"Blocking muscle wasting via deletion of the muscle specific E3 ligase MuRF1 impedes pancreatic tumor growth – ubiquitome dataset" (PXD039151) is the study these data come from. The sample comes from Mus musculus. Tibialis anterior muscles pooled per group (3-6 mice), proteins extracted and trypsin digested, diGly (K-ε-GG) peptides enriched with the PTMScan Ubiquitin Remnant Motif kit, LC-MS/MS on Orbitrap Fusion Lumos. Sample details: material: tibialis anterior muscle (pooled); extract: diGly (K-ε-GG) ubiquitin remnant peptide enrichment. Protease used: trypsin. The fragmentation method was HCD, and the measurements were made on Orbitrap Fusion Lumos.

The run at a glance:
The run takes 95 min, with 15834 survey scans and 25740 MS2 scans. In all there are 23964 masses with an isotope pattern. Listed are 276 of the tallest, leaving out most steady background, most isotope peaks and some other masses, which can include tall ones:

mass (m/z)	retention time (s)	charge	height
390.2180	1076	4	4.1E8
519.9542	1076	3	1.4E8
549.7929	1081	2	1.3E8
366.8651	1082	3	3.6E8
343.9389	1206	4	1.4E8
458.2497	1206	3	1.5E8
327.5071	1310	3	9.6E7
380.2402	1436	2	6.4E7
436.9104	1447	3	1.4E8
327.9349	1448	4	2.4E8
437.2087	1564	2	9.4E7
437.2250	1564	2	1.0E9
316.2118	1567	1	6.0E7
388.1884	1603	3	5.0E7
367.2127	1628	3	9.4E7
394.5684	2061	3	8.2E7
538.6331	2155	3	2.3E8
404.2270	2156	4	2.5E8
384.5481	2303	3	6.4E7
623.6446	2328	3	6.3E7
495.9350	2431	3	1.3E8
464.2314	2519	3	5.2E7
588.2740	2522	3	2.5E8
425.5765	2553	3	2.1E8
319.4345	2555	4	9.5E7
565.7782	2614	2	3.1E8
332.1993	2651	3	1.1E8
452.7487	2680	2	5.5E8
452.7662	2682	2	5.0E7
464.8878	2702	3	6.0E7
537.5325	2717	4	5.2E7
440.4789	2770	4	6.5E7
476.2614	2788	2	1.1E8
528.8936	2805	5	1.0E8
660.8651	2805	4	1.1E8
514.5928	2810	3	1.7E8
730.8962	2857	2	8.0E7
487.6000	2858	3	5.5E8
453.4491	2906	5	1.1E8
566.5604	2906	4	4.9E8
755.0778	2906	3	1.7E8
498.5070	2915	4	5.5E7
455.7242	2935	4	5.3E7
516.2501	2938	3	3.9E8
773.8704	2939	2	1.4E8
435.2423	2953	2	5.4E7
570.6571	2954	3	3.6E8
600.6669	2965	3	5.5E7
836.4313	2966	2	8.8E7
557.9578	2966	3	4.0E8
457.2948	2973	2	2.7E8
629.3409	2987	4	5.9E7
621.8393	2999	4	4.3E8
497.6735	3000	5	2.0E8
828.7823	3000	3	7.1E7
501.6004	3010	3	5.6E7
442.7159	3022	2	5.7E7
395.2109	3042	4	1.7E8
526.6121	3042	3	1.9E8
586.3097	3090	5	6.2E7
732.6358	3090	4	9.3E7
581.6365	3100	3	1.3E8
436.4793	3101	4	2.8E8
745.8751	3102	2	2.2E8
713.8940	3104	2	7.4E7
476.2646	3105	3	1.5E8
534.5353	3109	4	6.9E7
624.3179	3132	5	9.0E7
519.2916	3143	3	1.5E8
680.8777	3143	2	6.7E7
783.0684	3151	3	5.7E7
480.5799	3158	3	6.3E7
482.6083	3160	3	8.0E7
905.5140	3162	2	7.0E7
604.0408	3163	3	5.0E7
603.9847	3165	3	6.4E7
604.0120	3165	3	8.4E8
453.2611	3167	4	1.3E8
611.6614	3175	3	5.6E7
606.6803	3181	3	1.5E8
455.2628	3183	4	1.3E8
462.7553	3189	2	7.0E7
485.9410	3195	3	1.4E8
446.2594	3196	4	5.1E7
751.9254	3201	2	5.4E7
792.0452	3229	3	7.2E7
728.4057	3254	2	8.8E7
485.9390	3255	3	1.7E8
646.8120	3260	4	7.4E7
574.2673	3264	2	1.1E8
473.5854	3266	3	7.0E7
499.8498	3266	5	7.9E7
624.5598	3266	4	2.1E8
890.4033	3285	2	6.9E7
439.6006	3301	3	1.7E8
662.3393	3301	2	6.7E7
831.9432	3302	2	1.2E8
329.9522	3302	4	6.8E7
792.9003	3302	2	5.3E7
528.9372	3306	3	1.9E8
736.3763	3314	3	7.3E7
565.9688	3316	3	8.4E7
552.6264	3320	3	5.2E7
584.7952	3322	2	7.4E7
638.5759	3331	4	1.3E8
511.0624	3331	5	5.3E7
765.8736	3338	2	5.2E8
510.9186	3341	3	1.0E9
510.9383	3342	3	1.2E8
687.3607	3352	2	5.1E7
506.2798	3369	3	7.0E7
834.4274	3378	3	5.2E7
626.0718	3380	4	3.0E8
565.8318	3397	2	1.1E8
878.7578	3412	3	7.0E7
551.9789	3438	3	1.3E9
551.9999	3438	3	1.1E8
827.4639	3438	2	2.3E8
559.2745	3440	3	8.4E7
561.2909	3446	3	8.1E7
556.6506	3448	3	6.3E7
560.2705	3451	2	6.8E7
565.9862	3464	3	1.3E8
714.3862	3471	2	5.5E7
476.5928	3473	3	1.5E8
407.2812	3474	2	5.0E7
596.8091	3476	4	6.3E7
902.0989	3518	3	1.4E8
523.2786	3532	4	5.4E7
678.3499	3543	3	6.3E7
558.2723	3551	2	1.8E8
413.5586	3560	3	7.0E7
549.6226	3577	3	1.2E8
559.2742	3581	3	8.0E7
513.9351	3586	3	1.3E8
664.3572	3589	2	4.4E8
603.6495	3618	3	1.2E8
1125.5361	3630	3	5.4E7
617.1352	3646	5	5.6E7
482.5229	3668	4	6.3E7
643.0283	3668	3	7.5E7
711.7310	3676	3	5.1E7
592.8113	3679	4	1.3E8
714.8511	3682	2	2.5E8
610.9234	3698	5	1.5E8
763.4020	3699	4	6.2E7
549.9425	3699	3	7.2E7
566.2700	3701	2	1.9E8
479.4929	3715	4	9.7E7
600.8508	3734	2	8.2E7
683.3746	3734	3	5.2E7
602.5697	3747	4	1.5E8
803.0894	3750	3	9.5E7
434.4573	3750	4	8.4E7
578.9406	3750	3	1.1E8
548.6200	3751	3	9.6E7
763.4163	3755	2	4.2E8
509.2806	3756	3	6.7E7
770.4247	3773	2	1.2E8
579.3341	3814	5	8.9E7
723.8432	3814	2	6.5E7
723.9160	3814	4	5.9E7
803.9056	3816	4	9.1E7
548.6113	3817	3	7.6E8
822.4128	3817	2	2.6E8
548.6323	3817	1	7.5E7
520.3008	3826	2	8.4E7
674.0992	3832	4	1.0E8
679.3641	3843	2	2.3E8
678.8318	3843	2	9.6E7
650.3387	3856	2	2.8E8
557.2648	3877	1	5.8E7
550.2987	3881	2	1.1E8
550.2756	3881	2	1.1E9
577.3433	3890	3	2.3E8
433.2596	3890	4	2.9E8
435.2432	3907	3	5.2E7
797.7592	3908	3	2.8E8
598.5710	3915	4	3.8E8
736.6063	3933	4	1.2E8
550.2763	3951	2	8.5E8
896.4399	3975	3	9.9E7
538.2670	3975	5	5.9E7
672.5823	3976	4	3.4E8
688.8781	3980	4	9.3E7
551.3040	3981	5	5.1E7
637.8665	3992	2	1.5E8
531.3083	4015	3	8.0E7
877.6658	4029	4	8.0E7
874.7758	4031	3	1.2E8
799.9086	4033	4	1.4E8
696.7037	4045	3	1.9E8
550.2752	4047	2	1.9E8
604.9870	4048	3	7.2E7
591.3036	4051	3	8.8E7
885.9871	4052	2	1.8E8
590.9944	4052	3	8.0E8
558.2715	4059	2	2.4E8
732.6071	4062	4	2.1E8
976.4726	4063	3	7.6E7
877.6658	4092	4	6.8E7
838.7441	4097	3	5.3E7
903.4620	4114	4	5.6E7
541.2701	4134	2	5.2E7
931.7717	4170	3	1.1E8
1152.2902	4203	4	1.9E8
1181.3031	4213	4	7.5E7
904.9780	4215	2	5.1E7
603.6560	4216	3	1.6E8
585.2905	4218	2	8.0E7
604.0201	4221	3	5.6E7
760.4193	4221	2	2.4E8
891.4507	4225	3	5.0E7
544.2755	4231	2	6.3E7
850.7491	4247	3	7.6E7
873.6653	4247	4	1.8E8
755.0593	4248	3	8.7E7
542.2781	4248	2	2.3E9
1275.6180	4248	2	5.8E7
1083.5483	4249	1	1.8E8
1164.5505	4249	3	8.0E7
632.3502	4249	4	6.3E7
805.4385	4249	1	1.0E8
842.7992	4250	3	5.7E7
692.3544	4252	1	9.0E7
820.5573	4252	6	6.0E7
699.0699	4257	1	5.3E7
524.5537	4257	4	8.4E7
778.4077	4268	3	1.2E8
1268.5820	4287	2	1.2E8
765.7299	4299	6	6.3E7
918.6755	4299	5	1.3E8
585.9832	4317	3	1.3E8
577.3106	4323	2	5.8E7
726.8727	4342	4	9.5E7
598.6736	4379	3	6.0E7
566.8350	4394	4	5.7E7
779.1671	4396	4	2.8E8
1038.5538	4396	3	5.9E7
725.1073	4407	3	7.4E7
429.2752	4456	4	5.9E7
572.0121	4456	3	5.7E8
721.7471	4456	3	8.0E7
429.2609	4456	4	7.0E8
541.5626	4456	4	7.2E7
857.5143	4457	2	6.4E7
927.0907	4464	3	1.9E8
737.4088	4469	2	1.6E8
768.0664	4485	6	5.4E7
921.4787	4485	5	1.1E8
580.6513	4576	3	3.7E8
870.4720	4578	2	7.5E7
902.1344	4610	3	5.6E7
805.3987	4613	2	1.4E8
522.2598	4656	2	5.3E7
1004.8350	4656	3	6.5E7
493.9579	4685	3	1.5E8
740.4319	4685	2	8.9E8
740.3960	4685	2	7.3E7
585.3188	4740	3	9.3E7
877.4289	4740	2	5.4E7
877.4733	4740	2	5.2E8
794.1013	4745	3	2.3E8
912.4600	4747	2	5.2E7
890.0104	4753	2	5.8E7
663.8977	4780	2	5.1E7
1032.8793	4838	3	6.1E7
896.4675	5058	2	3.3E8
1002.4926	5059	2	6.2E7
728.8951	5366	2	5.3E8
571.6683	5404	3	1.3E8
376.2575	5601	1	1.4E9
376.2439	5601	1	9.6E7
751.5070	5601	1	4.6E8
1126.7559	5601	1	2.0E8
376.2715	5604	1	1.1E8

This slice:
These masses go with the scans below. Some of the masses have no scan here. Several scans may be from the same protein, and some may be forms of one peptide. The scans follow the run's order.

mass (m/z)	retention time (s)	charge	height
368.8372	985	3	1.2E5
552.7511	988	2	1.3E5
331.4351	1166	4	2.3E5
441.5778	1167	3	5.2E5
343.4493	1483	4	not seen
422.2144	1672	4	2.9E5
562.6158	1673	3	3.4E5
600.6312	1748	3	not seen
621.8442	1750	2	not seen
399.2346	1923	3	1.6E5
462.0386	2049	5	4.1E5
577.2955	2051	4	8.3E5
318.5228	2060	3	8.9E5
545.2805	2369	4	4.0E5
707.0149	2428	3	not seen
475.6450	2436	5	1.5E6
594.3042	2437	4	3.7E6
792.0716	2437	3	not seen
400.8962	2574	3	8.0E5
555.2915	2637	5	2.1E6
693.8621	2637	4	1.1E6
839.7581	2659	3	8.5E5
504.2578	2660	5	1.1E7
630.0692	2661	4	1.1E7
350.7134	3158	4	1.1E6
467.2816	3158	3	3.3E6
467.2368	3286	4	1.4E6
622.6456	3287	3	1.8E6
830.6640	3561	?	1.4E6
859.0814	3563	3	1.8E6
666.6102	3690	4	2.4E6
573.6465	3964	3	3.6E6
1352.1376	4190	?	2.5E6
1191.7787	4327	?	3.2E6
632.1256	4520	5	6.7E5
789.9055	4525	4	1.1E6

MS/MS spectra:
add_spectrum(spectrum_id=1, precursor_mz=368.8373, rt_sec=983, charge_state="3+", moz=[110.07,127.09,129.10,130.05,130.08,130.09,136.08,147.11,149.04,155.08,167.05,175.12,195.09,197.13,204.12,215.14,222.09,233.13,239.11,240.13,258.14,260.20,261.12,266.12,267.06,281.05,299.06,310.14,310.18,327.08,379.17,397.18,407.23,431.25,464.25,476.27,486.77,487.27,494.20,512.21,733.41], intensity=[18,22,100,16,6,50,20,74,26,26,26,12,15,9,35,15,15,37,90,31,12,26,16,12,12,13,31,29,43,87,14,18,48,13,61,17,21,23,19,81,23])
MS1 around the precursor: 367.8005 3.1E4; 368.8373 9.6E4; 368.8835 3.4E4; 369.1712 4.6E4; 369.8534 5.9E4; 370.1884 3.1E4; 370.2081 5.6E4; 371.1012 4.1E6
Peak labels:
- 110.07: imm(H)
- 127.09: internal GP-CO
- 129.10: y1-H2O
- 130.09: y1-NH3
- 136.08: imm(Y)
- 147.11: y1
- 155.08: internal GP
- 204.12: y3 2+
- 233.13: internal PY-CO
- 239.11: b2
- 261.12: internal PY
- 310.18: y2
- 379.17: b4-H2O
- 397.18: b4
- 407.23: y3
- 464.25: y4
- 494.20: b5-H2O
- 512.21: b5
Sequence: THASDEGPYK 99%
Source protein: Titin (Ttn, A2ASS6)

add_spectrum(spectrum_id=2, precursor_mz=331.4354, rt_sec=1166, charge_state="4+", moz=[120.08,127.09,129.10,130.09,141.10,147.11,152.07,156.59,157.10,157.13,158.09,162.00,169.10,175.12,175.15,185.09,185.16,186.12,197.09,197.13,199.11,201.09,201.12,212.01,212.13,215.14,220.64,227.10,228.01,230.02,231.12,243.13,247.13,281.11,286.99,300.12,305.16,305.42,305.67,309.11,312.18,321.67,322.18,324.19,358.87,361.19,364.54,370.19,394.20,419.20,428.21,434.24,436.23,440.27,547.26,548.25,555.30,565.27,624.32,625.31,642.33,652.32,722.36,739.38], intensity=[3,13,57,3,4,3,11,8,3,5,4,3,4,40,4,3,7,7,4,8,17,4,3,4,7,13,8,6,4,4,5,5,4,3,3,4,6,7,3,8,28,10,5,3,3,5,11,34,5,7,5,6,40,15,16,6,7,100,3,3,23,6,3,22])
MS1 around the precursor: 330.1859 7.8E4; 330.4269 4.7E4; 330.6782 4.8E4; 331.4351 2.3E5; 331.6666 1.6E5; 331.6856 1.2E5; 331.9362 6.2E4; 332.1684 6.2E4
Peak labels:
- 156.59: y2 2+
- 158.09: y1-NH3
- 175.12: y1
- 186.12: a2
- 197.09: b2-NH3
- 212.13: y3-NH3 2+
- 220.64: y3 2+
- 247.13: y6 3+
- 300.12: internal PSD
- 312.18: y2
- 321.67: y5 2+
- 361.19: y6-H2O 2+
- 370.19: y6 2+
- 428.21: internal KPSD
- 434.24: y7 2+
- 440.27: y3
- 555.30: y4
- 565.27: internal PSDKH
- 624.32: y5-H2O
- 625.31: y5-NH3
- 642.33: y5
- 722.36: y6-NH3
- 739.38: y6
Sequence: NVEIKPSDKHR 99%
Source protein: Titin (Ttn, A2ASS6)

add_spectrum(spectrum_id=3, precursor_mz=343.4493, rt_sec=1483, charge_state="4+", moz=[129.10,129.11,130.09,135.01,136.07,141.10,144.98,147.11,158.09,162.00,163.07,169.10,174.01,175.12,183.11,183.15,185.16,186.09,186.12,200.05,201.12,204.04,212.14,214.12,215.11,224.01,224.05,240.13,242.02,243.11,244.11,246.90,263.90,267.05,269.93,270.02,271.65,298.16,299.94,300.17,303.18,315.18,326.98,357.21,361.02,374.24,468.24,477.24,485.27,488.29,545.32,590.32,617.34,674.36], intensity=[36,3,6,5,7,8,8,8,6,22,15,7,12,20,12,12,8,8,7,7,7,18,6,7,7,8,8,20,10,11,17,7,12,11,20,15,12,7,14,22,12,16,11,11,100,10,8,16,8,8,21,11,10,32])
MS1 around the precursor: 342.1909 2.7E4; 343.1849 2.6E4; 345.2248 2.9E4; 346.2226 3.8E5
Peak labels:
- 129.11: imm(R)
- 158.09: y1-NH3
- 175.12: y1
- 240.13: b2-H2O
- 303.18: y2
- 357.21: b3
- 468.24: b4-NH3
- 485.27: b4
- 545.32: y3
- 590.32: b9-NH3 2+
- 674.36: y4
Sequence: KEVQVIEK[+114.0429]QR 99%
Source protein: Titin (Ttn, A2ASS6)

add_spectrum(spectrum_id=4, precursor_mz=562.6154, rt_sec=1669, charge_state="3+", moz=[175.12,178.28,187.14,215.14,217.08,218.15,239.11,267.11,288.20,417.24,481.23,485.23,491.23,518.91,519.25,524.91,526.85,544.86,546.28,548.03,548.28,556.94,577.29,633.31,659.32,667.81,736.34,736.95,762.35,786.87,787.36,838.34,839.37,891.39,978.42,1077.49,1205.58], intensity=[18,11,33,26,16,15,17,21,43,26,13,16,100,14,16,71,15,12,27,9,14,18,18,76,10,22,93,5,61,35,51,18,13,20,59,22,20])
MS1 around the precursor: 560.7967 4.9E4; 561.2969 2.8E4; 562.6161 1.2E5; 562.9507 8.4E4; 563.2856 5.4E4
Peak labels:
- 175.12: y1
- 187.14: a2
- 215.14: b2
- 217.08: internal SE
- 239.11: internal TH
- 267.11: internal HE
- 288.20: y2
- 417.24: y3
- 481.23: b4
- 491.23: y12 3+
- 524.91: y13 3+
- 546.28: y4
- 556.94: parent-NH3 3+
- 633.31: y5
- 667.81: y11 2+
- 736.34: y12 2+
- 762.35: y6
- 786.87: y13 2+
- 787.36: y13 2+ isotope
- 891.39: y7
- 978.42: y8
- 1077.49: y9
- 1205.58: y10
Sequence: ITHEKVSEESEELR 99%
Source protein: Titin (Ttn, A2ASS6)

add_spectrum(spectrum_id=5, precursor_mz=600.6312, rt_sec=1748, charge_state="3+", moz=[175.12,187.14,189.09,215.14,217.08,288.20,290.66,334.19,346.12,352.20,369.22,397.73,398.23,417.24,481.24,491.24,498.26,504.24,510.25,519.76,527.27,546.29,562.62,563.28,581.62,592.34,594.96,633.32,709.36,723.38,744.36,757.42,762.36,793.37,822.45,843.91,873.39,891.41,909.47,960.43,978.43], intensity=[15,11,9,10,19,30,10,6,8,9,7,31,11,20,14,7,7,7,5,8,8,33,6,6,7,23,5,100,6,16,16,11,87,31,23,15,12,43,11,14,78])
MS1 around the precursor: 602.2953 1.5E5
Relative to scan 4, the neutral mass is about 114.05 Da heavier. Shared peaks include scan 4's b4, y1, y2, y3, y4, y5, y6 and y8. Moved by the same mass, divided by the ion's charge: scan 4's y12 2+ to 793.37, y13 2+ to 843.91.
Peak labels:
- 175.12: y1
- 187.14: a2
- 189.09: internal SE-CO
- 215.14: b2
- 217.08: internal SE
- 288.20: y2
- 334.19: b3-H2O
- 346.12: internal SEE
- 352.20: b3
- 417.24: y3
- 481.24: b4
- 519.76: b8 2+
- 546.29: y4
- 594.96: parent-NH3 3+
- 633.32: y5
- 723.38: b5
- 744.36: y6-H2O
- 762.36: y6
- 793.37: y12 2+
- 822.45: b6
- 843.91: y13 2+
- 873.39: y7-H2O
- 891.41: y7
- 909.47: b7
- 960.43: y8-H2O
- 978.43: y8
Sequence: ITHEK[+114.0429]VSEESEELR 99%
Source protein: Titin (Ttn, A2ASS6)

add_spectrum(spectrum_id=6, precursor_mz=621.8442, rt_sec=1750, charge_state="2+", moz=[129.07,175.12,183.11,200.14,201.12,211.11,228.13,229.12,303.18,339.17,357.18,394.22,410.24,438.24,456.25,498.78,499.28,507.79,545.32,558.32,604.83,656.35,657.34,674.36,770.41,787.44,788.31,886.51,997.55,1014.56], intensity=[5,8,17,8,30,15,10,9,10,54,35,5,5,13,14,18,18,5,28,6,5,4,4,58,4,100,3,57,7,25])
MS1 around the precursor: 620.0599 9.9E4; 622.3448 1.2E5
Compared with scan 3, the neutral mass is about 128.09 Da lighter. Shared peaks include scan 3's y1, y2, y3 and y4. Moved by the same mass: scan 3's b3 to 229.12 (b2 here), b4 to 357.18 (b3 here).
Peak labels:
- 175.12: y1
- 200.14: internal VQ-CO
- 201.12: a2
- 211.11: b2-H2O
- 228.13: internal VQ
- 229.12: b2
- 303.18: y2
- 339.17: b3-H2O
- 357.18: b3
- 394.22: y5 2+
- 438.24: b4-H2O
- 456.25: b4
- 498.78: y7-H2O 2+
- 499.28: y7-NH3 2+
- 507.79: y7 2+
- 545.32: y3
- 656.35: y4-H2O
- 657.34: y4-NH3
- 674.36: y4
- 770.41: y5-NH3
- 787.44: y5
- 886.51: y6
- 997.55: y7-NH3
- 1014.56: y7
Sequence: EVQVIEK[+114.0429]QR 99%
Source protein: Titin (Ttn, A2ASS6)

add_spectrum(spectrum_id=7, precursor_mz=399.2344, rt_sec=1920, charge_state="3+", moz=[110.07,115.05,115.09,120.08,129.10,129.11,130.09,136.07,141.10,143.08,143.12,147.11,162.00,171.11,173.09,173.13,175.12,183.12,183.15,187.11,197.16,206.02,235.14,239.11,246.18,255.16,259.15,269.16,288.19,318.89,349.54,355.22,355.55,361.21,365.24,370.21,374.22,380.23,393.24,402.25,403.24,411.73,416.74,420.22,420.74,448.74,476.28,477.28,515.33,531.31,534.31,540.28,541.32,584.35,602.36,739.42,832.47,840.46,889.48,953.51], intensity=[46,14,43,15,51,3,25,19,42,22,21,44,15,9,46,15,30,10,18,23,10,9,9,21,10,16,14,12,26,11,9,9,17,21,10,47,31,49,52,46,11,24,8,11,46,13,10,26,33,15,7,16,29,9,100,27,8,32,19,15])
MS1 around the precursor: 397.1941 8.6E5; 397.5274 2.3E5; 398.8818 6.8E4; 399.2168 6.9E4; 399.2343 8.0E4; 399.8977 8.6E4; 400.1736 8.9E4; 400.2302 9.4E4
Peak labels:
- 110.07: imm(H)
- 129.11: imm(R)
- 175.12: y1
- 361.21: y6-H2O 2+
- 370.21: y6 2+
- 402.25: y3
- 411.73: y7-H2O 2+
- 420.74: y7 2+
- 477.28: y8 2+
- 515.33: y4
- 584.35: y5-H2O
- 602.36: y5
- 739.42: y6
- 840.46: y7
Sequence: K[+114.0429]LTHSLNIR 99%
Source protein: Titin (Ttn, A2ASS6)

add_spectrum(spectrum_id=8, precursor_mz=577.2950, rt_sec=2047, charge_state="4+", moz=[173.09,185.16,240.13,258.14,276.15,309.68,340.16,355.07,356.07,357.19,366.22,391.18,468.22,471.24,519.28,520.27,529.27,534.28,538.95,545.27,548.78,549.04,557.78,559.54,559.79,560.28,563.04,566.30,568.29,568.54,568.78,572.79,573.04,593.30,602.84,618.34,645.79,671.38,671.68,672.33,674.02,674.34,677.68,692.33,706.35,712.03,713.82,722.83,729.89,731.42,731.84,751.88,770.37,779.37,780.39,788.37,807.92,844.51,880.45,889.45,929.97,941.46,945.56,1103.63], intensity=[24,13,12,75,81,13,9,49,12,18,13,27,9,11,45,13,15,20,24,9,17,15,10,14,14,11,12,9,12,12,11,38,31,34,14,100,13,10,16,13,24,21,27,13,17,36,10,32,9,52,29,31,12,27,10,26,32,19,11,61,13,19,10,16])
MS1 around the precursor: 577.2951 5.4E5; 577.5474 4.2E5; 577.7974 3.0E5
Peak labels:
- 173.09: b2
- 258.14: y2-H2O
- 276.15: y2
- 309.68: y5 2+
- 357.19: internal NK[+114.0429]
- 366.22: y6 2+
- 391.18: y3
- 519.28: y4
- 529.27: b4
- 534.28: y18 4+
- 538.95: y15 3+
- 572.79: parent-H2O 4+
- 573.04: parent-NH3 4+
- 593.30: y16 3+
- 602.84: y11 2+
- 618.34: y5
- 645.79: b11 2+
- 671.38: y12 2+
- 674.02: y17 3+
- 677.68: b18 3+
- 712.03: y18 3+
- 722.83: b13-H2O 2+
- 731.42: y6
- 731.84: b13 2+
- 779.37: b14-H2O 2+
- 788.37: b14 2+
- 807.92: y15 2+
- 844.51: y7
- 880.45: y16-H2O 2+
- 889.45: y16 2+
- 945.56: y8
- 1103.63: y10
Sequence: ATNK[+114.0429]YGTDHTSATLIVKDEK 99%
Source protein: Titin (Ttn, A2ASS6)

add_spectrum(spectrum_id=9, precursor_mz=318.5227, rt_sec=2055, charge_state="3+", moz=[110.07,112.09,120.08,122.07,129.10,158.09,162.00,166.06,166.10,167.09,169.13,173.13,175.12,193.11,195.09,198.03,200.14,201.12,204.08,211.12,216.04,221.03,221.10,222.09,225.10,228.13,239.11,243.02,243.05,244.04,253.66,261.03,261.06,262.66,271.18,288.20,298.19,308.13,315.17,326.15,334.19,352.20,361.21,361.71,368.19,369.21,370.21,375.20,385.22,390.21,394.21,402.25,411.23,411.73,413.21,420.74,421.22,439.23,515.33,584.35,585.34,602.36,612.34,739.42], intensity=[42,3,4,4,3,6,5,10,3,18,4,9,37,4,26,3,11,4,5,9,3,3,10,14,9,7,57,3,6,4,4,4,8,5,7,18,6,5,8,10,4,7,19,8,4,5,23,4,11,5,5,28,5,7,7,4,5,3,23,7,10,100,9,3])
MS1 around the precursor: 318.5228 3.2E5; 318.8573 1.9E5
Against scan 7, this peptide measures about 242.14 Da lighter. Recurring here: that scan's y1, y3, y4, y5, y6, y6 2+ and y7 2+.
Peak labels:
- 110.07: imm(H)
- 112.09: imm(R-NH3)
- 158.09: y1-NH3
- 173.13: internal SL-CO
- 175.12: y1
- 200.14: internal LN-CO
- 201.12: internal SL
- 211.12: internal TH-CO
- 221.10: internal TH-H2O
- 225.10: internal HS
- 228.13: internal LN
- 239.11: internal TH
- 271.18: y2-NH3
- 288.20: y2
- 308.13: internal THS-H2O
- 315.17: internal SLN
- 326.15: internal THS
- 334.19: b3-H2O
- 352.20: b3
- 361.21: y6-H2O 2+
- 370.21: y6 2+
- 385.22: y3-NH3
- 402.25: y3
- 411.23: a4
- 411.73: y7-H2O 2+
- 420.74: y7 2+
- 421.22: b4-H2O
- 439.23: b4
- 515.33: y4
- 584.35: y5-H2O
- 585.34: y5-NH3
- 602.36: y5
- 739.42: y6
Sequence: LTHSLNIR 99%
Source protein: Titin (Ttn, A2ASS6)

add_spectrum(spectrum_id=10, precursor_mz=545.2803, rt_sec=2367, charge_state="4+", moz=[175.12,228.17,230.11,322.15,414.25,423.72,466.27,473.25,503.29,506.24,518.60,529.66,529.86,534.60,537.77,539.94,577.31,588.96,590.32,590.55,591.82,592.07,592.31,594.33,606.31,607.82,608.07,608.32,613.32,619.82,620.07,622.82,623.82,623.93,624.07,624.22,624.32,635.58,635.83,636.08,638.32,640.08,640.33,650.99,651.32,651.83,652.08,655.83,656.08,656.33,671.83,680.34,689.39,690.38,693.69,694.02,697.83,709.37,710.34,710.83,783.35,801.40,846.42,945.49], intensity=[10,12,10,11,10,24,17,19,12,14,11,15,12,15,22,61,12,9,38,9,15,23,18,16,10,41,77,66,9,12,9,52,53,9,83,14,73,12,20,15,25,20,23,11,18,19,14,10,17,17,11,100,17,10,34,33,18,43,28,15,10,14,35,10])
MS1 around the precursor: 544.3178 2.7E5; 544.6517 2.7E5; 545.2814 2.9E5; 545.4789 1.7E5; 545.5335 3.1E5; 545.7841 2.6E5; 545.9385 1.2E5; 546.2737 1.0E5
Peak labels:
- 175.12: y1
- 228.17: b2
- 414.25: b3
- 423.72: y7 2+
- 466.27: y3
- 473.25: y8 2+
- 534.60: y13 3+
- 537.77: y9 2+
- 577.31: b4
- 588.96: y14 3+
- 622.82: y11 2+
- 638.32: y5
- 650.99: y15 3+
- 651.32: y15 3+ isotope
- 671.83: y12-NH3 2+
- 680.34: y12 2+
- 693.69: y16 3+
- 709.37: y6
- 801.40: y13 2+
- 846.42: y7
- 945.49: y8
Sequence: VKWYK[+114.0429]DGIEVHAGDKYR 99%
Source protein: Titin (Ttn, A2ASS6)

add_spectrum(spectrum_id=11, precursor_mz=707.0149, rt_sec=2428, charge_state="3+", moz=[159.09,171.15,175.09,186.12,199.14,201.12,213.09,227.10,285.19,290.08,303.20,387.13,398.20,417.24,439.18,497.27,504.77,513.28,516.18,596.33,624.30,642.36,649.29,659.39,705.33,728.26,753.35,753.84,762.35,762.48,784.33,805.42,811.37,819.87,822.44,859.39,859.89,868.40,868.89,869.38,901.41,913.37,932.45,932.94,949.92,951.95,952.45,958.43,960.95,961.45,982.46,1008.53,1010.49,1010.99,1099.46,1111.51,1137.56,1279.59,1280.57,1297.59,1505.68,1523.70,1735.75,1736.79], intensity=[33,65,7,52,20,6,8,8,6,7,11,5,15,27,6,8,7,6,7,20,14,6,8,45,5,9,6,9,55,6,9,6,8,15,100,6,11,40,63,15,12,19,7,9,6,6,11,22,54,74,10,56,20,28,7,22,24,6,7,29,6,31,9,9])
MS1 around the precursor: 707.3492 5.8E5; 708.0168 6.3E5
Peak labels:
- 159.09: imm(W)
- 171.15: a2
- 186.12: internal GK
- 199.14: b2
- 213.09: internal PD
- 227.10: internal PE
- 285.19: y3-H2O
- 290.08: internal EC[+57.0215]
- 303.20: y3
- 387.13: internal PEC[+57.0215]
- 398.20: internal GKPD
- 417.24: y4
- 439.18: internal PDPE
- 504.77: y7 2+
- 513.28: internal K[+114.0429]NGV
- 516.18: internal PEC[+57.0215]E
- 596.33: b6
- 642.36: y5-NH3
- 649.29: b11 2+
- 659.39: y5
- 728.26: internal PDPEC[+57.0215]E
- 753.35: y11-H2O 2+
- 753.84: y11-NH3 2+
- 762.35: y11 2+
- 805.42: b8-NH3
- 811.37: y12-NH3 2+
- 819.87: y12 2+
- 822.44: b8
- 859.39: y13-H2O 2+
- 859.89: y13-NH3 2+
- 868.40: y13 2+
- 868.89: y13 2+ isotope
- 932.45: y14 2+
- 951.95: y15-H2O 2+
- 952.45: y15-NH3 2+
- 960.95: y15 2+
- 982.46: b9
- 1008.53: y7
- 1010.49: y16 2+
- 1010.99: y16 2+ isotope
- 1111.51: b10
- 1137.56: y8
- 1279.59: b11-H2O
- 1280.57: b11-NH3
- 1297.59: b11
- 1505.68: y11-H2O
- 1523.70: y11
- 1735.75: y13
Sequence: VVGKPDPEC[+57.0215]EWYK[+114.0429]NGVK 98%
Source protein: Titin (Ttn, A2ASS6)

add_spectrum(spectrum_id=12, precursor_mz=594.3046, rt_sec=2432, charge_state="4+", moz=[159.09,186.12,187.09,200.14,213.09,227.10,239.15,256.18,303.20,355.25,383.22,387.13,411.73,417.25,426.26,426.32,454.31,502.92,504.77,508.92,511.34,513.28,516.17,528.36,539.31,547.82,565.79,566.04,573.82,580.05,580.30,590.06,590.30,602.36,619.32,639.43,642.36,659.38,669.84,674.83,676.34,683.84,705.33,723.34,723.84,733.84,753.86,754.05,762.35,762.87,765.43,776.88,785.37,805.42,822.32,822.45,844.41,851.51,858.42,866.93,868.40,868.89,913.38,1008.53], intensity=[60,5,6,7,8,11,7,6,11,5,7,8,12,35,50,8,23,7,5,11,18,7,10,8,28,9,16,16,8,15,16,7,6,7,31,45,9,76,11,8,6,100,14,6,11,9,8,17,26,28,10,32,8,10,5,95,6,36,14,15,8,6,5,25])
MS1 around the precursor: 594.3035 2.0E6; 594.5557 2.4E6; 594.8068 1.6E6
Relative to scan 11, this peptide measures about 255.17 Da heavier. The peaks in common include that scan's y3, y4, y5, y7, y7 2+ and y11 2+. Moved by the same mass, divided by the ion's charge: that scan's b2 to 454.31 (b4 here), b6 to 851.51 (b8 here), b11 2+ to 776.88 (b13 2+ here).
Peak labels:
- 159.09: imm(W)
- 186.12: internal GK
- 213.09: internal PD
- 227.10: internal PE
- 239.15: b2-NH3
- 256.18: b2
- 303.20: y3
- 355.25: b3
- 387.13: internal PEC[+57.0215]
- 411.73: y6 2+
- 417.25: y4
- 426.26: b8 2+
- 454.31: b4
- 504.77: y7 2+
- 511.34: b5
- 513.28: internal K[+114.0429]NGV
- 516.17: internal PEC[+57.0215]E
- 539.31: b10 2+
- 590.06: parent-NH3 4+
- 590.30: parent-NH3 4+ isotope
- 619.32: b11 2+
- 639.43: b6
- 642.36: y5-NH3
- 659.38: y5
- 674.83: b12-H2O 2+
- 683.84: b12 2+
- 762.35: y11 2+
- 776.88: b13 2+
- 805.42: y6-NH3
- 822.45: y6
- 851.51: b8
- 858.42: b14 2+
- 1008.53: y7
Sequence: VRVVGKPDPEC[+57.0215]EWYK[+114.0429]NGVK 85%; alternatively VRVVGKPDPEC[+57.0215]EWYKNGVK[+114.0429] 15%
Localization is not certain.
Source protein: Titin (Ttn, A2ASS6)

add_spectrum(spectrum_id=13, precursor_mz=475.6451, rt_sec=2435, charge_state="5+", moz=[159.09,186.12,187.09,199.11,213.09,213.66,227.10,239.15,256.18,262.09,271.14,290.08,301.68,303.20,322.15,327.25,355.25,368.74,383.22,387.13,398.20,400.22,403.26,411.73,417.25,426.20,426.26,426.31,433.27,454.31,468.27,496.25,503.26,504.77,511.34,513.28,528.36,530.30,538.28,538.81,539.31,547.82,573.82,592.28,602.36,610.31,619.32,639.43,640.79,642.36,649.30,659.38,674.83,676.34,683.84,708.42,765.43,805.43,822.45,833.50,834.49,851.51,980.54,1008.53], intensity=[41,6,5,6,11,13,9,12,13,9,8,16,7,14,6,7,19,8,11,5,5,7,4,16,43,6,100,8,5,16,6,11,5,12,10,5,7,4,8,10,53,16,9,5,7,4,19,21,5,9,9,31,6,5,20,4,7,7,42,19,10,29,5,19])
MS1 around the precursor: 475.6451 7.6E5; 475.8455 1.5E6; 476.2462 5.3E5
Same neutral mass as scan 12, at another charge and at about the same time. Recurring here: that scan's b12 2+, y3, y4, y5, y6, y6 2+, y7 and y7 2+.
Peak labels:
- 159.09: imm(W)
- 186.12: internal GK
- 199.11: internal PE-CO
- 213.09: internal PD
- 227.10: internal PE
- 239.15: b2-NH3
- 256.18: b2
- 262.09: internal EC[+57.0215]-CO
- 271.14: internal NGV
- 290.08: internal EC[+57.0215]
- 303.20: y3
- 327.25: a3
- 355.25: b3
- 368.74: b7 2+
- 387.13: internal PEC[+57.0215]
- 398.20: internal GKPD
- 400.22: y4-NH3
- 411.73: y6 2+
- 417.25: y4
- 426.26: b8 2+
- 454.31: b4
- 496.25: y7-NH3 2+
- 504.77: y7 2+
- 511.34: b5
- 513.28: internal K[+114.0429]NGV
- 530.30: b10-H2O 2+
- 539.31: b10 2+
- 592.28: internal WYK[+114.0429]
- 610.31: b11-H2O 2+
- 619.32: b11 2+
- 639.43: b6
- 640.79: y9-NH3 2+
- 642.36: y5-NH3
- 649.30: y9 2+
- 659.38: y5
- 674.83: b12-H2O 2+
- 683.84: b12 2+
- 805.43: y6-NH3
- 822.45: y6
- 833.50: b8-H2O
- 834.49: b8-NH3
- 851.51: b8
- 1008.53: y7
Sequence: VRVVGKPDPEC[+57.0215]EWYK[+114.0429]NGVK 99%
Source protein: Titin (Ttn, A2ASS6)

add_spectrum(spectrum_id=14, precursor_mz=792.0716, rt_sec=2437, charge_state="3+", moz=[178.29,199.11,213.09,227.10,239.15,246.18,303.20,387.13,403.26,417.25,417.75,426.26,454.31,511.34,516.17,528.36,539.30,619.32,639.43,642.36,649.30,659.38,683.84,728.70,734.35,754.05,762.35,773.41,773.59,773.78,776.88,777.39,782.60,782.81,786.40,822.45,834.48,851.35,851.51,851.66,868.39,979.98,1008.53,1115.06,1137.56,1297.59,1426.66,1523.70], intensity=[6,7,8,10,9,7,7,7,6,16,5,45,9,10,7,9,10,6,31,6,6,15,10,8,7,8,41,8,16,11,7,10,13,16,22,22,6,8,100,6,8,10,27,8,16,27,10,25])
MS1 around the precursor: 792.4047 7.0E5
Same neutral mass as scan 12, at another charge and at about the same time. Shared peaks include that scan's b12 2+, b13 2+, y3, y4, y5, y6, y7 and y11 2+.
Peak labels:
- 199.11: internal PE-CO
- 213.09: internal PD
- 227.10: internal PE
- 239.15: b2-NH3
- 246.18: y2
- 303.20: y3
- 387.13: internal PEC[+57.0215]
- 417.25: y4
- 426.26: b8 2+
- 454.31: b4
- 511.34: b5
- 516.17: internal PEC[+57.0215]E
- 539.30: b10 2+
- 619.32: b11 2+
- 639.43: b6
- 642.36: y5-NH3
- 649.30: y9 2+
- 659.38: y5
- 683.84: b12 2+
- 762.35: y11 2+
- 776.88: b13 2+
- 777.39: b13 2+ isotope
- 786.40: parent-NH3 3+
- 822.45: y6
- 834.48: b8-NH3
- 851.51: b8
- 868.39: y13 2+
- 1008.53: y7
- 1137.56: y8
- 1297.59: y9
- 1523.70: y11
Sequence: VRVVGKPDPEC[+57.0215]EWYK[+114.0429]NGVK 99%
Source protein: Titin (Ttn, A2ASS6)

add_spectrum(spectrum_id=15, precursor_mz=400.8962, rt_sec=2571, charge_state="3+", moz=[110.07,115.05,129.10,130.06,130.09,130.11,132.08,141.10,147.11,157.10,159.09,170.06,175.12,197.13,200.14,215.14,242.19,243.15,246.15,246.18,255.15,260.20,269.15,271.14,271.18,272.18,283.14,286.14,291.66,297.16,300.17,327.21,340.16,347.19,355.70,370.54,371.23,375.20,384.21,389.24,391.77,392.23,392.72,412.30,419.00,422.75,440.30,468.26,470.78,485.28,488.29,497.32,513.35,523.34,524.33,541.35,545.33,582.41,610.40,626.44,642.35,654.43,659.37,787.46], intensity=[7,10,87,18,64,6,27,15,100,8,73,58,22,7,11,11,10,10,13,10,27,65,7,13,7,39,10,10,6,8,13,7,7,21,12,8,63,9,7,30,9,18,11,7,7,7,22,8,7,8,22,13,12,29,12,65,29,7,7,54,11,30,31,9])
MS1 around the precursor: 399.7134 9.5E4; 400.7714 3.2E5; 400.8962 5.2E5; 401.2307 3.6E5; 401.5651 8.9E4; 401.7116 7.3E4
Peak labels:
- 129.10: y1-H2O
- 130.09: y1-NH3
- 147.11: y1
- 159.09: imm(W)
- 242.19: y2-H2O
- 260.20: y2
- 271.14: internal NGV
- 272.18: a2
- 286.14: internal GVE
- 300.17: b2
- 371.23: y3-H2O
- 389.24: y3
- 545.33: y5
- 642.35: y6-NH3
- 659.37: y6
Sequence: WLK[+114.0429]NGVEIK 99%
Source protein: Titin (Ttn, A2ASS6)
Probably mixed in: RGILTLK/2 at m/z 400.77, with b3 327.21, b4 440.30, b5 541.35, b6 654.43

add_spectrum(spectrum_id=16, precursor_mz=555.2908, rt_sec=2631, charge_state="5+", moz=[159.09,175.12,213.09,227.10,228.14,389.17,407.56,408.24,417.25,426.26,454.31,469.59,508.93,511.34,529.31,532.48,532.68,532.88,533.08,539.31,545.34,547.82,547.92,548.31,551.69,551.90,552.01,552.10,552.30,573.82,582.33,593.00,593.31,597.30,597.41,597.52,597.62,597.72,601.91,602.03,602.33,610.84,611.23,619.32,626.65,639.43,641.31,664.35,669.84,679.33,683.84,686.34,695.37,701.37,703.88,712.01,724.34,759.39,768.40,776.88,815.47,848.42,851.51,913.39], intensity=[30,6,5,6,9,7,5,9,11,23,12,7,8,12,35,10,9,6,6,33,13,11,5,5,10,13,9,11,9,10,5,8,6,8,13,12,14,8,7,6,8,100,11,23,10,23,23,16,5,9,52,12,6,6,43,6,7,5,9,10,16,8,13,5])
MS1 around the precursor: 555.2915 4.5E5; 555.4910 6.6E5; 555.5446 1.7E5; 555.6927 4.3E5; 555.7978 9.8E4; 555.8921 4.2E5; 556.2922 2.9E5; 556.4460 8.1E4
Against scan 14, the neutral mass is about 398.22 Da heavier. Recurring here: that scan's b5, b6, b8, b8 2+, b10 2+, b11 2+, b12 2+ and b13 2+. Moved by the same mass, divided by the ion's charge: scan 14's y4 to 815.47 (y7 here), y9 2+ to 848.42 (y12 2+ here).
Peak labels:
- 159.09: imm(W)
- 175.12: y1
- 213.09: internal PD
- 227.10: internal PE
- 407.56: y9 3+
- 408.24: y7 2+
- 417.25: y3
- 426.26: b8 2+
- 454.31: b4
- 469.59: y10 3+
- 511.34: b5
- 529.31: y8 2+
- 539.31: b10 2+
- 545.34: y4
- 551.69: parent-H2O 5+
- 602.33: y9-NH3 2+
- 610.84: y9 2+
- 619.32: b11 2+
- 639.43: b6
- 641.31: y14 3+
- 683.84: b12 2+
- 695.37: y10-NH3 2+
- 703.88: y10 2+
- 712.01: y16 3+
- 759.39: y11-H2O 2+
- 768.40: y11 2+
- 776.88: b13 2+
- 815.47: y7
- 848.42: y12 2+
- 851.51: b8
Sequence: VRVVGKPDPEC[+57.0215]EWYK[+114.0429]NGVKIER 99%
Source protein: Titin (Ttn, A2ASS6)

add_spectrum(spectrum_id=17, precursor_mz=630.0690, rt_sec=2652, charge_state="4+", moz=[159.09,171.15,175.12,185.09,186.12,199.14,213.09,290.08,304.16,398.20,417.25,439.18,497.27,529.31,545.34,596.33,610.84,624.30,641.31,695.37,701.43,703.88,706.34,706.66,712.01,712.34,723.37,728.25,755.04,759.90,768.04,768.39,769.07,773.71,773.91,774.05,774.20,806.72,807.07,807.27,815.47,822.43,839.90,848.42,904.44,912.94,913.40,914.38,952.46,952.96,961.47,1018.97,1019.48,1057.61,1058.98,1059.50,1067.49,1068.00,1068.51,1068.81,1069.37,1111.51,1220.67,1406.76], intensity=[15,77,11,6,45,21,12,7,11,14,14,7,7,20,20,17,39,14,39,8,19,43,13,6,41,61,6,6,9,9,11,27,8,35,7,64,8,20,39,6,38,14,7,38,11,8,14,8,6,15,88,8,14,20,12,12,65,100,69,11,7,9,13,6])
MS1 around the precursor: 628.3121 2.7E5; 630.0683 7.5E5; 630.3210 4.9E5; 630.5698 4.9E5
Relative to scan 16, the neutral mass is about 255.17 Da lighter. Shared peaks include scan 16's y7, y8 2+, y9 2+, y10 2+, y11 2+, y12 2+, y14 3+ and y16 3+. Moved by the same mass: that scan's b4 to 199.14 (b2 here).
Peak labels:
- 159.09: imm(W)
- 171.15: a2
- 175.12: y1
- 185.09: internal PD-CO
- 186.12: internal GK
- 199.14: b2
- 213.09: internal PD
- 290.08: internal EC[+57.0215]
- 304.16: y2
- 398.20: internal GKPD
- 417.25: y3
- 439.18: internal PDPE
- 529.31: y8 2+
- 545.34: y4
- 610.84: y9 2+
- 641.31: y14 3+
- 695.37: y10-NH3 2+
- 701.43: y6
- 703.88: y10 2+
- 706.34: internal WYK[+114.0429]N
- 712.01: y16 3+
- 712.34: y16 3+ isotope
- 728.25: internal PDPEC[+57.0215]E
- 759.90: y11-NH3 2+
- 768.39: y11 2+
- 773.71: y18 3+
- 774.05: y18 3+ isotope
- 806.72: y19 3+
- 815.47: y7
- 822.43: b8
- 839.90: y12-NH3 2+
- 848.42: y12 2+
- 904.44: y13-NH3 2+
- 912.94: y13 2+
- 952.46: y14-H2O 2+
- 952.96: y14-NH3 2+
- 961.47: y14 2+
- 1018.97: y15 2+
- 1019.48: y15 2+ isotope
- 1057.61: y8
- 1058.98: y16-NH3 2+
- 1067.49: y16 2+
- 1068.00: y16 2+ isotope
- 1111.51: b10
- 1220.67: y9
- 1406.76: y10
Sequence: VVGKPDPEC[+57.0215]EWYK[+114.0429]NGVKIER 99%
Source protein: Titin (Ttn, A2ASS6)

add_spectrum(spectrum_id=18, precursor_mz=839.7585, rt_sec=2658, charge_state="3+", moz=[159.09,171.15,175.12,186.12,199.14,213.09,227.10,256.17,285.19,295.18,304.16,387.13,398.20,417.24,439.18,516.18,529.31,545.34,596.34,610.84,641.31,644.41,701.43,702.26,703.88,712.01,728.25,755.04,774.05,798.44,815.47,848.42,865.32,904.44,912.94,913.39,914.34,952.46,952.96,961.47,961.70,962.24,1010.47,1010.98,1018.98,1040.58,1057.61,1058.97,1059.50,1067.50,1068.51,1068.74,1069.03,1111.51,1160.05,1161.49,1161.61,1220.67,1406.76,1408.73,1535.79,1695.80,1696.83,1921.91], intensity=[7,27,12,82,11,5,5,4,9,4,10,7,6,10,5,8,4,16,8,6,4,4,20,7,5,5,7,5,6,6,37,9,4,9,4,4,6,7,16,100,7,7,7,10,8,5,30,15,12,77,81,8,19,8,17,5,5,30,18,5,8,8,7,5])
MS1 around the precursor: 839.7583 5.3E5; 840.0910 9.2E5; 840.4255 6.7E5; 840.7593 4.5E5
The same neutral mass as scan 17, at another charge and at about the same time. Recurring here: that scan's y9 2+, y10, y10 2+, y12 2+, y13 2+, y14 2+, y15 2+ and y16 2+.
Peak labels:
- 159.09: imm(W)
- 171.15: a2
- 175.12: y1
- 186.12: internal GK
- 199.14: b2
- 213.09: internal PD
- 227.10: internal PE
- 256.17: b3
- 285.19: internal VGK
- 304.16: y2
- 387.13: internal PEC[+57.0215]
- 398.20: internal GKPD
- 417.24: y3
- 439.18: internal PDPE
- 516.18: internal PEC[+57.0215]E
- 529.31: y8 2+
- 545.34: y4
- 596.34: b6
- 610.84: y9 2+
- 644.41: y5
- 701.43: y6
- 702.26: internal PEC[+57.0215]EW
- 703.88: y10 2+
- 728.25: internal PDPEC[+57.0215]E
- 798.44: y7-NH3
- 815.47: y7
- 848.42: y12 2+
- 865.32: internal PEC[+57.0215]EWY
- 904.44: y13-NH3 2+
- 912.94: y13 2+
- 952.46: y14-H2O 2+
- 952.96: y14-NH3 2+
- 961.47: y14 2+
- 1010.47: y15-NH3 2+
- 1010.98: y15-NH3 2+ isotope
- 1018.98: y15 2+
- 1040.58: y8-NH3
- 1057.61: y8
- 1058.97: y16-NH3 2+
- 1067.50: y16 2+
- 1111.51: b10
- 1160.05: y18 2+
- 1220.67: y9
- 1406.76: y10
- 1535.79: y11
- 1695.80: y12
- 1921.91: y14
Sequence: VVGKPDPEC[+57.0215]EWYK[+114.0429]NGVKIER 99%
Source protein: Titin (Ttn, A2ASS6)

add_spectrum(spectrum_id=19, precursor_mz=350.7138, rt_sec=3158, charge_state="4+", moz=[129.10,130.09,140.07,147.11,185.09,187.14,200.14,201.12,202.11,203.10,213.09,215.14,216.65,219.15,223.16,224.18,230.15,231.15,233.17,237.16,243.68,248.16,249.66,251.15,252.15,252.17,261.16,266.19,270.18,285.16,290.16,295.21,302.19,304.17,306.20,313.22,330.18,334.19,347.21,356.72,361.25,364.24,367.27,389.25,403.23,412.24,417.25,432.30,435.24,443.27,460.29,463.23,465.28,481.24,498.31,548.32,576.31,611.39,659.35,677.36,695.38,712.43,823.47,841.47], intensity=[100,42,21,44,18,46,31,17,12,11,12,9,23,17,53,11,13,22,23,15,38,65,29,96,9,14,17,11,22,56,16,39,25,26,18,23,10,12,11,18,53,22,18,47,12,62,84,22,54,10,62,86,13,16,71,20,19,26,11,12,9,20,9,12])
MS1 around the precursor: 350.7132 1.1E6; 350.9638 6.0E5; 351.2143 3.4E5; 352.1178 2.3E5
Peak labels:
- 129.10: y1-H2O
- 130.09: y1-NH3
- 147.11: y1
- 200.14: b2
- 230.15: y2-H2O
- 248.16: y2
- 249.66: y4 2+
- 295.21: b3-H2O
- 306.20: y5 2+
- 313.22: b3
- 347.21: b9 3+
- 356.72: y6 2+
- 361.25: y3
- 364.24: internal LHI
- 389.25: internal KLF
- 412.24: y7-H2O 2+
- 432.30: a4
- 443.27: b4-NH3
- 460.29: b4
- 465.28: internal TLHI
- 481.24: internal ETLH
- 498.31: y4
- 611.39: y5
- 712.43: y6
- 823.47: y7-H2O
- 841.47: y7
Sequence: AKLFVETLHITK 99%
Source protein: Titin (Ttn, A2ASS6)

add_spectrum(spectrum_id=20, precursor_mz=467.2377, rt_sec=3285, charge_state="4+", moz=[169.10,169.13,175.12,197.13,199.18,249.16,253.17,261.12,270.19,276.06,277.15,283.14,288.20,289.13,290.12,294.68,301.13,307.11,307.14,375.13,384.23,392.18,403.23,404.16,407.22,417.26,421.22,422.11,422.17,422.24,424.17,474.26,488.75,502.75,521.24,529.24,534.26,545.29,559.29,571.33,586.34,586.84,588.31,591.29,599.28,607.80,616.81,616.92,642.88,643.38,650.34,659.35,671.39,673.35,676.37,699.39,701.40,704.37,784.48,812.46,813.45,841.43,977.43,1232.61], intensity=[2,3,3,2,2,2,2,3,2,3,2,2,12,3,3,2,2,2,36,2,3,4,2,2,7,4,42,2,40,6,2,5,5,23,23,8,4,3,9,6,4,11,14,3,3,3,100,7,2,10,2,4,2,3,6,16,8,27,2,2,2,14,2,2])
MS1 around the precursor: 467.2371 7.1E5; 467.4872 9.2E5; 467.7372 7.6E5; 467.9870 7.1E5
Peak labels:
- 249.16: internal YL-CO
- 261.12: y4 2+
- 276.06: internal DC[+57.0215]
- 277.15: internal YL
- 289.13: y2-H2O
- 290.12: y2-NH3
- 301.13: internal HY
- 307.14: y2
- 375.13: internal VDC[+57.0215]
- 392.18: internal YLD
- 404.16: y3-H2O
- 421.22: b7 2+
- 422.17: y3
- 502.75: b8 2+
- 521.24: y4
- 529.24: internal HYLD
- 534.26: b4
- 559.29: b9 2+
- 591.29: b5
- 607.80: b10-H2O 2+
- 616.81: b10 2+
- 673.35: b11 2+
- 676.37: a6
- 704.37: b6
- 841.43: b7
- 1232.61: b10
Sequence: VRYDGIHYLDIVDC[+57.0215]K 99%
Source protein: Titin (Ttn, A2ASS6)

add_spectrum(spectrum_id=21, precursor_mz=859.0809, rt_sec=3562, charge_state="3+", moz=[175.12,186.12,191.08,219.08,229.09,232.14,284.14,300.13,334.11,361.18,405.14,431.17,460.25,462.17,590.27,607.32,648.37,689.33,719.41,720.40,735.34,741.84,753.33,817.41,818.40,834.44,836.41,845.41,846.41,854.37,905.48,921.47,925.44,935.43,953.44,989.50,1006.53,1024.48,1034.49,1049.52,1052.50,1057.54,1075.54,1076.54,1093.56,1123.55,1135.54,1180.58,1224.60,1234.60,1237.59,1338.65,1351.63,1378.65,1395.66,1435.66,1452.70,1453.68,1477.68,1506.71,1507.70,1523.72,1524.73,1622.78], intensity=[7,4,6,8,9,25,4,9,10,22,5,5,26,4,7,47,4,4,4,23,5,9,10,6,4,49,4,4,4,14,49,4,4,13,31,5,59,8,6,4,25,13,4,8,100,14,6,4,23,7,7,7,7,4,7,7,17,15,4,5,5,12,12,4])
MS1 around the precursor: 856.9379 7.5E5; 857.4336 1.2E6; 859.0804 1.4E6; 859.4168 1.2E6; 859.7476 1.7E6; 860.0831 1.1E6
Peak labels:
- 175.12: y1
- 186.12: internal GK
- 191.08: a2
- 219.08: b2
- 229.09: internal GGN
- 232.14: y2
- 300.13: internal AGGN
- 334.11: b3
- 361.18: y3
- 405.14: b4
- 460.25: y4
- 462.17: b5
- 590.27: b6
- 607.32: y5
- 689.33: y13-H2O 2+
- 720.40: y6
- 741.84: b15 2+
- 753.33: b7
- 817.41: y7-NH3
- 834.44: y7
- 854.37: b8
- 905.48: y8
- 925.44: a9
- 935.43: b9-H2O
- 953.44: b9
- 989.50: y9-NH3
- 1006.53: y9
- 1034.49: b10-H2O
- 1052.50: b10
- 1057.54: y20 2+
- 1075.54: y10-H2O
- 1076.54: y10-NH3
- 1093.56: y10
- 1123.55: b11
- 1180.58: b12
- 1224.60: y11
- 1237.59: b13
- 1338.65: y12
- 1351.63: b14
- 1378.65: y13-NH3
- 1395.66: y13
- 1435.66: y14-NH3
- 1452.70: y14
- 1506.71: y15-NH3
- 1507.70: y15-NH3 isotope
- 1523.72: y15
- 1524.73: y15 isotope
- 1622.78: y16
Sequence: MSDAGKYTVVAGGNMSTANLFVEGR 99%
Source protein: Titin (Ttn, A2ASS6)

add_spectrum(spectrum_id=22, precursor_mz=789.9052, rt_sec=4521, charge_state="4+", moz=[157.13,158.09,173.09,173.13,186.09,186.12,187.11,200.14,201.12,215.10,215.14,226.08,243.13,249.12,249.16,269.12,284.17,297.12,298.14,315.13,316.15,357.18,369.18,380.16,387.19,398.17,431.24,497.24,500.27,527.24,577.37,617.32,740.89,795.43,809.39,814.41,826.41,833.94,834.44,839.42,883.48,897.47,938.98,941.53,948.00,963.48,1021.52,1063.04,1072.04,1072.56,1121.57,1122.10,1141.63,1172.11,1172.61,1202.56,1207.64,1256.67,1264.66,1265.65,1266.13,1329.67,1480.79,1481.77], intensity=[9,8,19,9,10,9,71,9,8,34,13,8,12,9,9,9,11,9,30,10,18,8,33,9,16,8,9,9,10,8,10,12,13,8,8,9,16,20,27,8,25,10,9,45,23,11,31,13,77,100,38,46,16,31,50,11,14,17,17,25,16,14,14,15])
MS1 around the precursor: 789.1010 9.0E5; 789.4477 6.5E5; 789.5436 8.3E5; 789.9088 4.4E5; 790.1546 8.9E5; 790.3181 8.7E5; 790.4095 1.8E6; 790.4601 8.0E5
Peak labels:
- 158.09: internal NA-CO
- 173.09: internal TA
- 173.13: internal VT-CO
- 186.09: internal NA
- 187.11: a2
- 201.12: internal VT
- 215.10: b2
- 243.13: internal LE
- 249.12: internal TF
- 284.17: y2
- 297.12: internal ENA-H2O
- 298.14: b3-H2O
- 315.13: internal ENA
- 316.15: b3
- 357.18: internal LEN
- 369.18: b4-H2O
- 387.19: b4
- 431.24: y3
- 500.27: b5
- 617.32: y4
- 740.89: y12 2+
- 795.43: internal PVKWFH
- 833.94: y14 2+
- 834.44: y14 2+ isotope
- 883.48: y15 2+
- 938.98: y16-H2O 2+
- 941.53: y7
- 948.00: y16 2+
- 1021.52: y17 2+
- 1063.04: y18-H2O 2+
- 1072.04: y18 2+
- 1121.57: y19 2+
- 1141.63: y9
- 1172.11: y20 2+
- 1172.61: y20 2+ isotope
- 1207.64: y21 2+
- 1256.67: y10
- 1264.66: y22 2+
- 1480.79: y12
Sequence: DVTALENATVTFEVSVSHDTVPVKWFHK 99%
Source protein: Titin (Ttn, A2ASS6)

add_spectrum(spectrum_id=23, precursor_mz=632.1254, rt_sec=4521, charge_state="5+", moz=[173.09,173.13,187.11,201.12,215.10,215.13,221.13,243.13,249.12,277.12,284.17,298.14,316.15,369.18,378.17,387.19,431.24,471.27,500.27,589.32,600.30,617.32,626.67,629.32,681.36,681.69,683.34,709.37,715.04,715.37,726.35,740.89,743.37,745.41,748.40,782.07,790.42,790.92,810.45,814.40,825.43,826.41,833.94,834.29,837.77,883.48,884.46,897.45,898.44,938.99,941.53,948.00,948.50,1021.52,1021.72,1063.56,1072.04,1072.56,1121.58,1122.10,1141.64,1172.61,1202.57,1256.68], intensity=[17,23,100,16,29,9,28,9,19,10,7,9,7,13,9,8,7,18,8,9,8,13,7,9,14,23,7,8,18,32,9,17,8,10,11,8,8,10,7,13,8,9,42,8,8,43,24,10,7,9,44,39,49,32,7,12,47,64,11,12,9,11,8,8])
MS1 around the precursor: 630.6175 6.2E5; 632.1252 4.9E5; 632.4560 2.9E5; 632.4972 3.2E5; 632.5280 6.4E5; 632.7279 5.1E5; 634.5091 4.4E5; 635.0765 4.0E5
The same neutral mass as scan 22, at another charge and at about the same time. Shared peaks include scan 22's y10, y12 2+, y14 2+, y15 2+, y16 2+, y17 2+, y18 2+ and y19 2+.
Peak labels:
- 173.09: internal TA
- 173.13: internal VT-CO
- 187.11: a2
- 201.12: internal VT
- 215.10: b2
- 221.13: internal TF-CO
- 243.13: internal LE
- 249.12: internal TF
- 277.12: internal FE
- 284.17: y2
- 298.14: b3-H2O
- 316.15: b3
- 369.18: b4-H2O
- 378.17: internal TFE
- 387.19: b4
- 431.24: y3
- 471.27: y7 2+
- 500.27: b5
- 589.32: y15 3+
- 600.30: y4-NH3
- 617.32: y4
- 629.32: b6
- 681.36: y17 3+
- 681.69: y17 3+ isotope
- 715.04: y18 3+
- 715.37: y18 3+ isotope
- 740.89: y12 2+
- 743.37: b7
- 745.41: y5
- 790.42: y13 2+
- 790.92: y13 2+ isotope
- 814.40: b8
- 825.43: y14-NH3 2+
- 833.94: y14 2+
- 883.48: y15 2+
- 897.45: b9-H2O
- 938.99: y16-H2O 2+
- 941.53: y7
- 948.00: y16 2+
- 948.50: y16 2+ isotope
- 1021.52: y17 2+
- 1072.04: y18 2+
- 1121.58: y19 2+
- 1141.64: y9
- 1256.68: y10
Sequence: DVTALENATVTFEVSVSHDTVPVKWFHK 99%
Source protein: Titin (Ttn, A2ASS6)

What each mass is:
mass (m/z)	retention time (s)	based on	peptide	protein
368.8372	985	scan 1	THASDEGPYK	Ttn
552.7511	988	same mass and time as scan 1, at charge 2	THASDEGPYK	Ttn
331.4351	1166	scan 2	NVEIKPSDKHR	Ttn
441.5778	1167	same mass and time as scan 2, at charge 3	NVEIKPSDKHR	Ttn
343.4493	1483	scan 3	KEVQVIEK[+114.0429]QR	Ttn
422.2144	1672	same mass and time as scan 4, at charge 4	ITHEKVSEESEELR	Ttn
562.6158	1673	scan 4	ITHEKVSEESEELR	Ttn
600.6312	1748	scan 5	ITHEK[+114.0429]VSEESEELR	Ttn
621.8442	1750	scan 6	EVQVIEK[+114.0429]QR	Ttn
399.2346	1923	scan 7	K[+114.0429]LTHSLNIR	Ttn
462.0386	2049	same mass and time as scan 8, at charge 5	ATNK[+114.0429]YGTDHTSATLIVKDEK	Ttn
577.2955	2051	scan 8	ATNK[+114.0429]YGTDHTSATLIVKDEK	Ttn
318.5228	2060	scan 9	LTHSLNIR	Ttn
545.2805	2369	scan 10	VKWYK[+114.0429]DGIEVHAGDKYR	Ttn
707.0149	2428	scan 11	VVGKPDPEC[+57.0215]EWYK[+114.0429]NGVK	Ttn
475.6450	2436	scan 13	VRVVGKPDPEC[+57.0215]EWYK[+114.0429]NGVK	Ttn
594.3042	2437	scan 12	VRVVGKPDPEC[+57.0215]EWYK[+114.0429]NGVK (site uncertain)	Ttn
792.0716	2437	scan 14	VRVVGKPDPEC[+57.0215]EWYK[+114.0429]NGVK	Ttn
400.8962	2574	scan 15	WLK[+114.0429]NGVEIK	Ttn
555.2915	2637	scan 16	VRVVGKPDPEC[+57.0215]EWYK[+114.0429]NGVKIER	Ttn
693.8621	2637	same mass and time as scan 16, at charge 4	VRVVGKPDPEC[+57.0215]EWYK[+114.0429]NGVKIER	Ttn
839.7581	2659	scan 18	VVGKPDPEC[+57.0215]EWYK[+114.0429]NGVKIER	Ttn
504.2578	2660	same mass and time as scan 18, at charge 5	VVGKPDPEC[+57.0215]EWYK[+114.0429]NGVKIER	Ttn
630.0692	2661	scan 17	VVGKPDPEC[+57.0215]EWYK[+114.0429]NGVKIER	Ttn
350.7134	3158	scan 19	AKLFVETLHITK	Ttn
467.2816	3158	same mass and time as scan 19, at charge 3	AKLFVETLHITK	Ttn
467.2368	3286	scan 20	VRYDGIHYLDIVDC[+57.0215]K	Ttn
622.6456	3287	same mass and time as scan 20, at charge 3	VRYDGIHYLDIVDC[+57.0215]K	Ttn
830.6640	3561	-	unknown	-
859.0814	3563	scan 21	MSDAGKYTVVAGGNMSTANLFVEGR	Ttn
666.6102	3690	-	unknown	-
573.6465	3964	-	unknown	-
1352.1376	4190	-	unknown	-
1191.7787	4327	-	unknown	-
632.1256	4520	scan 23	DVTALENATVTFEVSVSHDTVPVKWFHK	Ttn
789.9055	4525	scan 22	DVTALENATVTFEVSVSHDTVPVKWFHK	Ttn

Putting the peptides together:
- Scans 1, 2, 3, 4, 5, 6, 7, 8, 9, 10, 11, 12, 13, 14, 15, 16, 17, 18, 19, 20, 21, 22 and 23: 18 peptides of Titin (Ttn, A2ASS6). These scans cover residues 1785-1804, 1895-1909, 1991-2004, 2105-2126, 2211-2227, 2513-2522, 2809-2847, 2881-2892, 3007-3015, 3026-3034, 3127-3151 and 3160-3169 of its 35213 residues.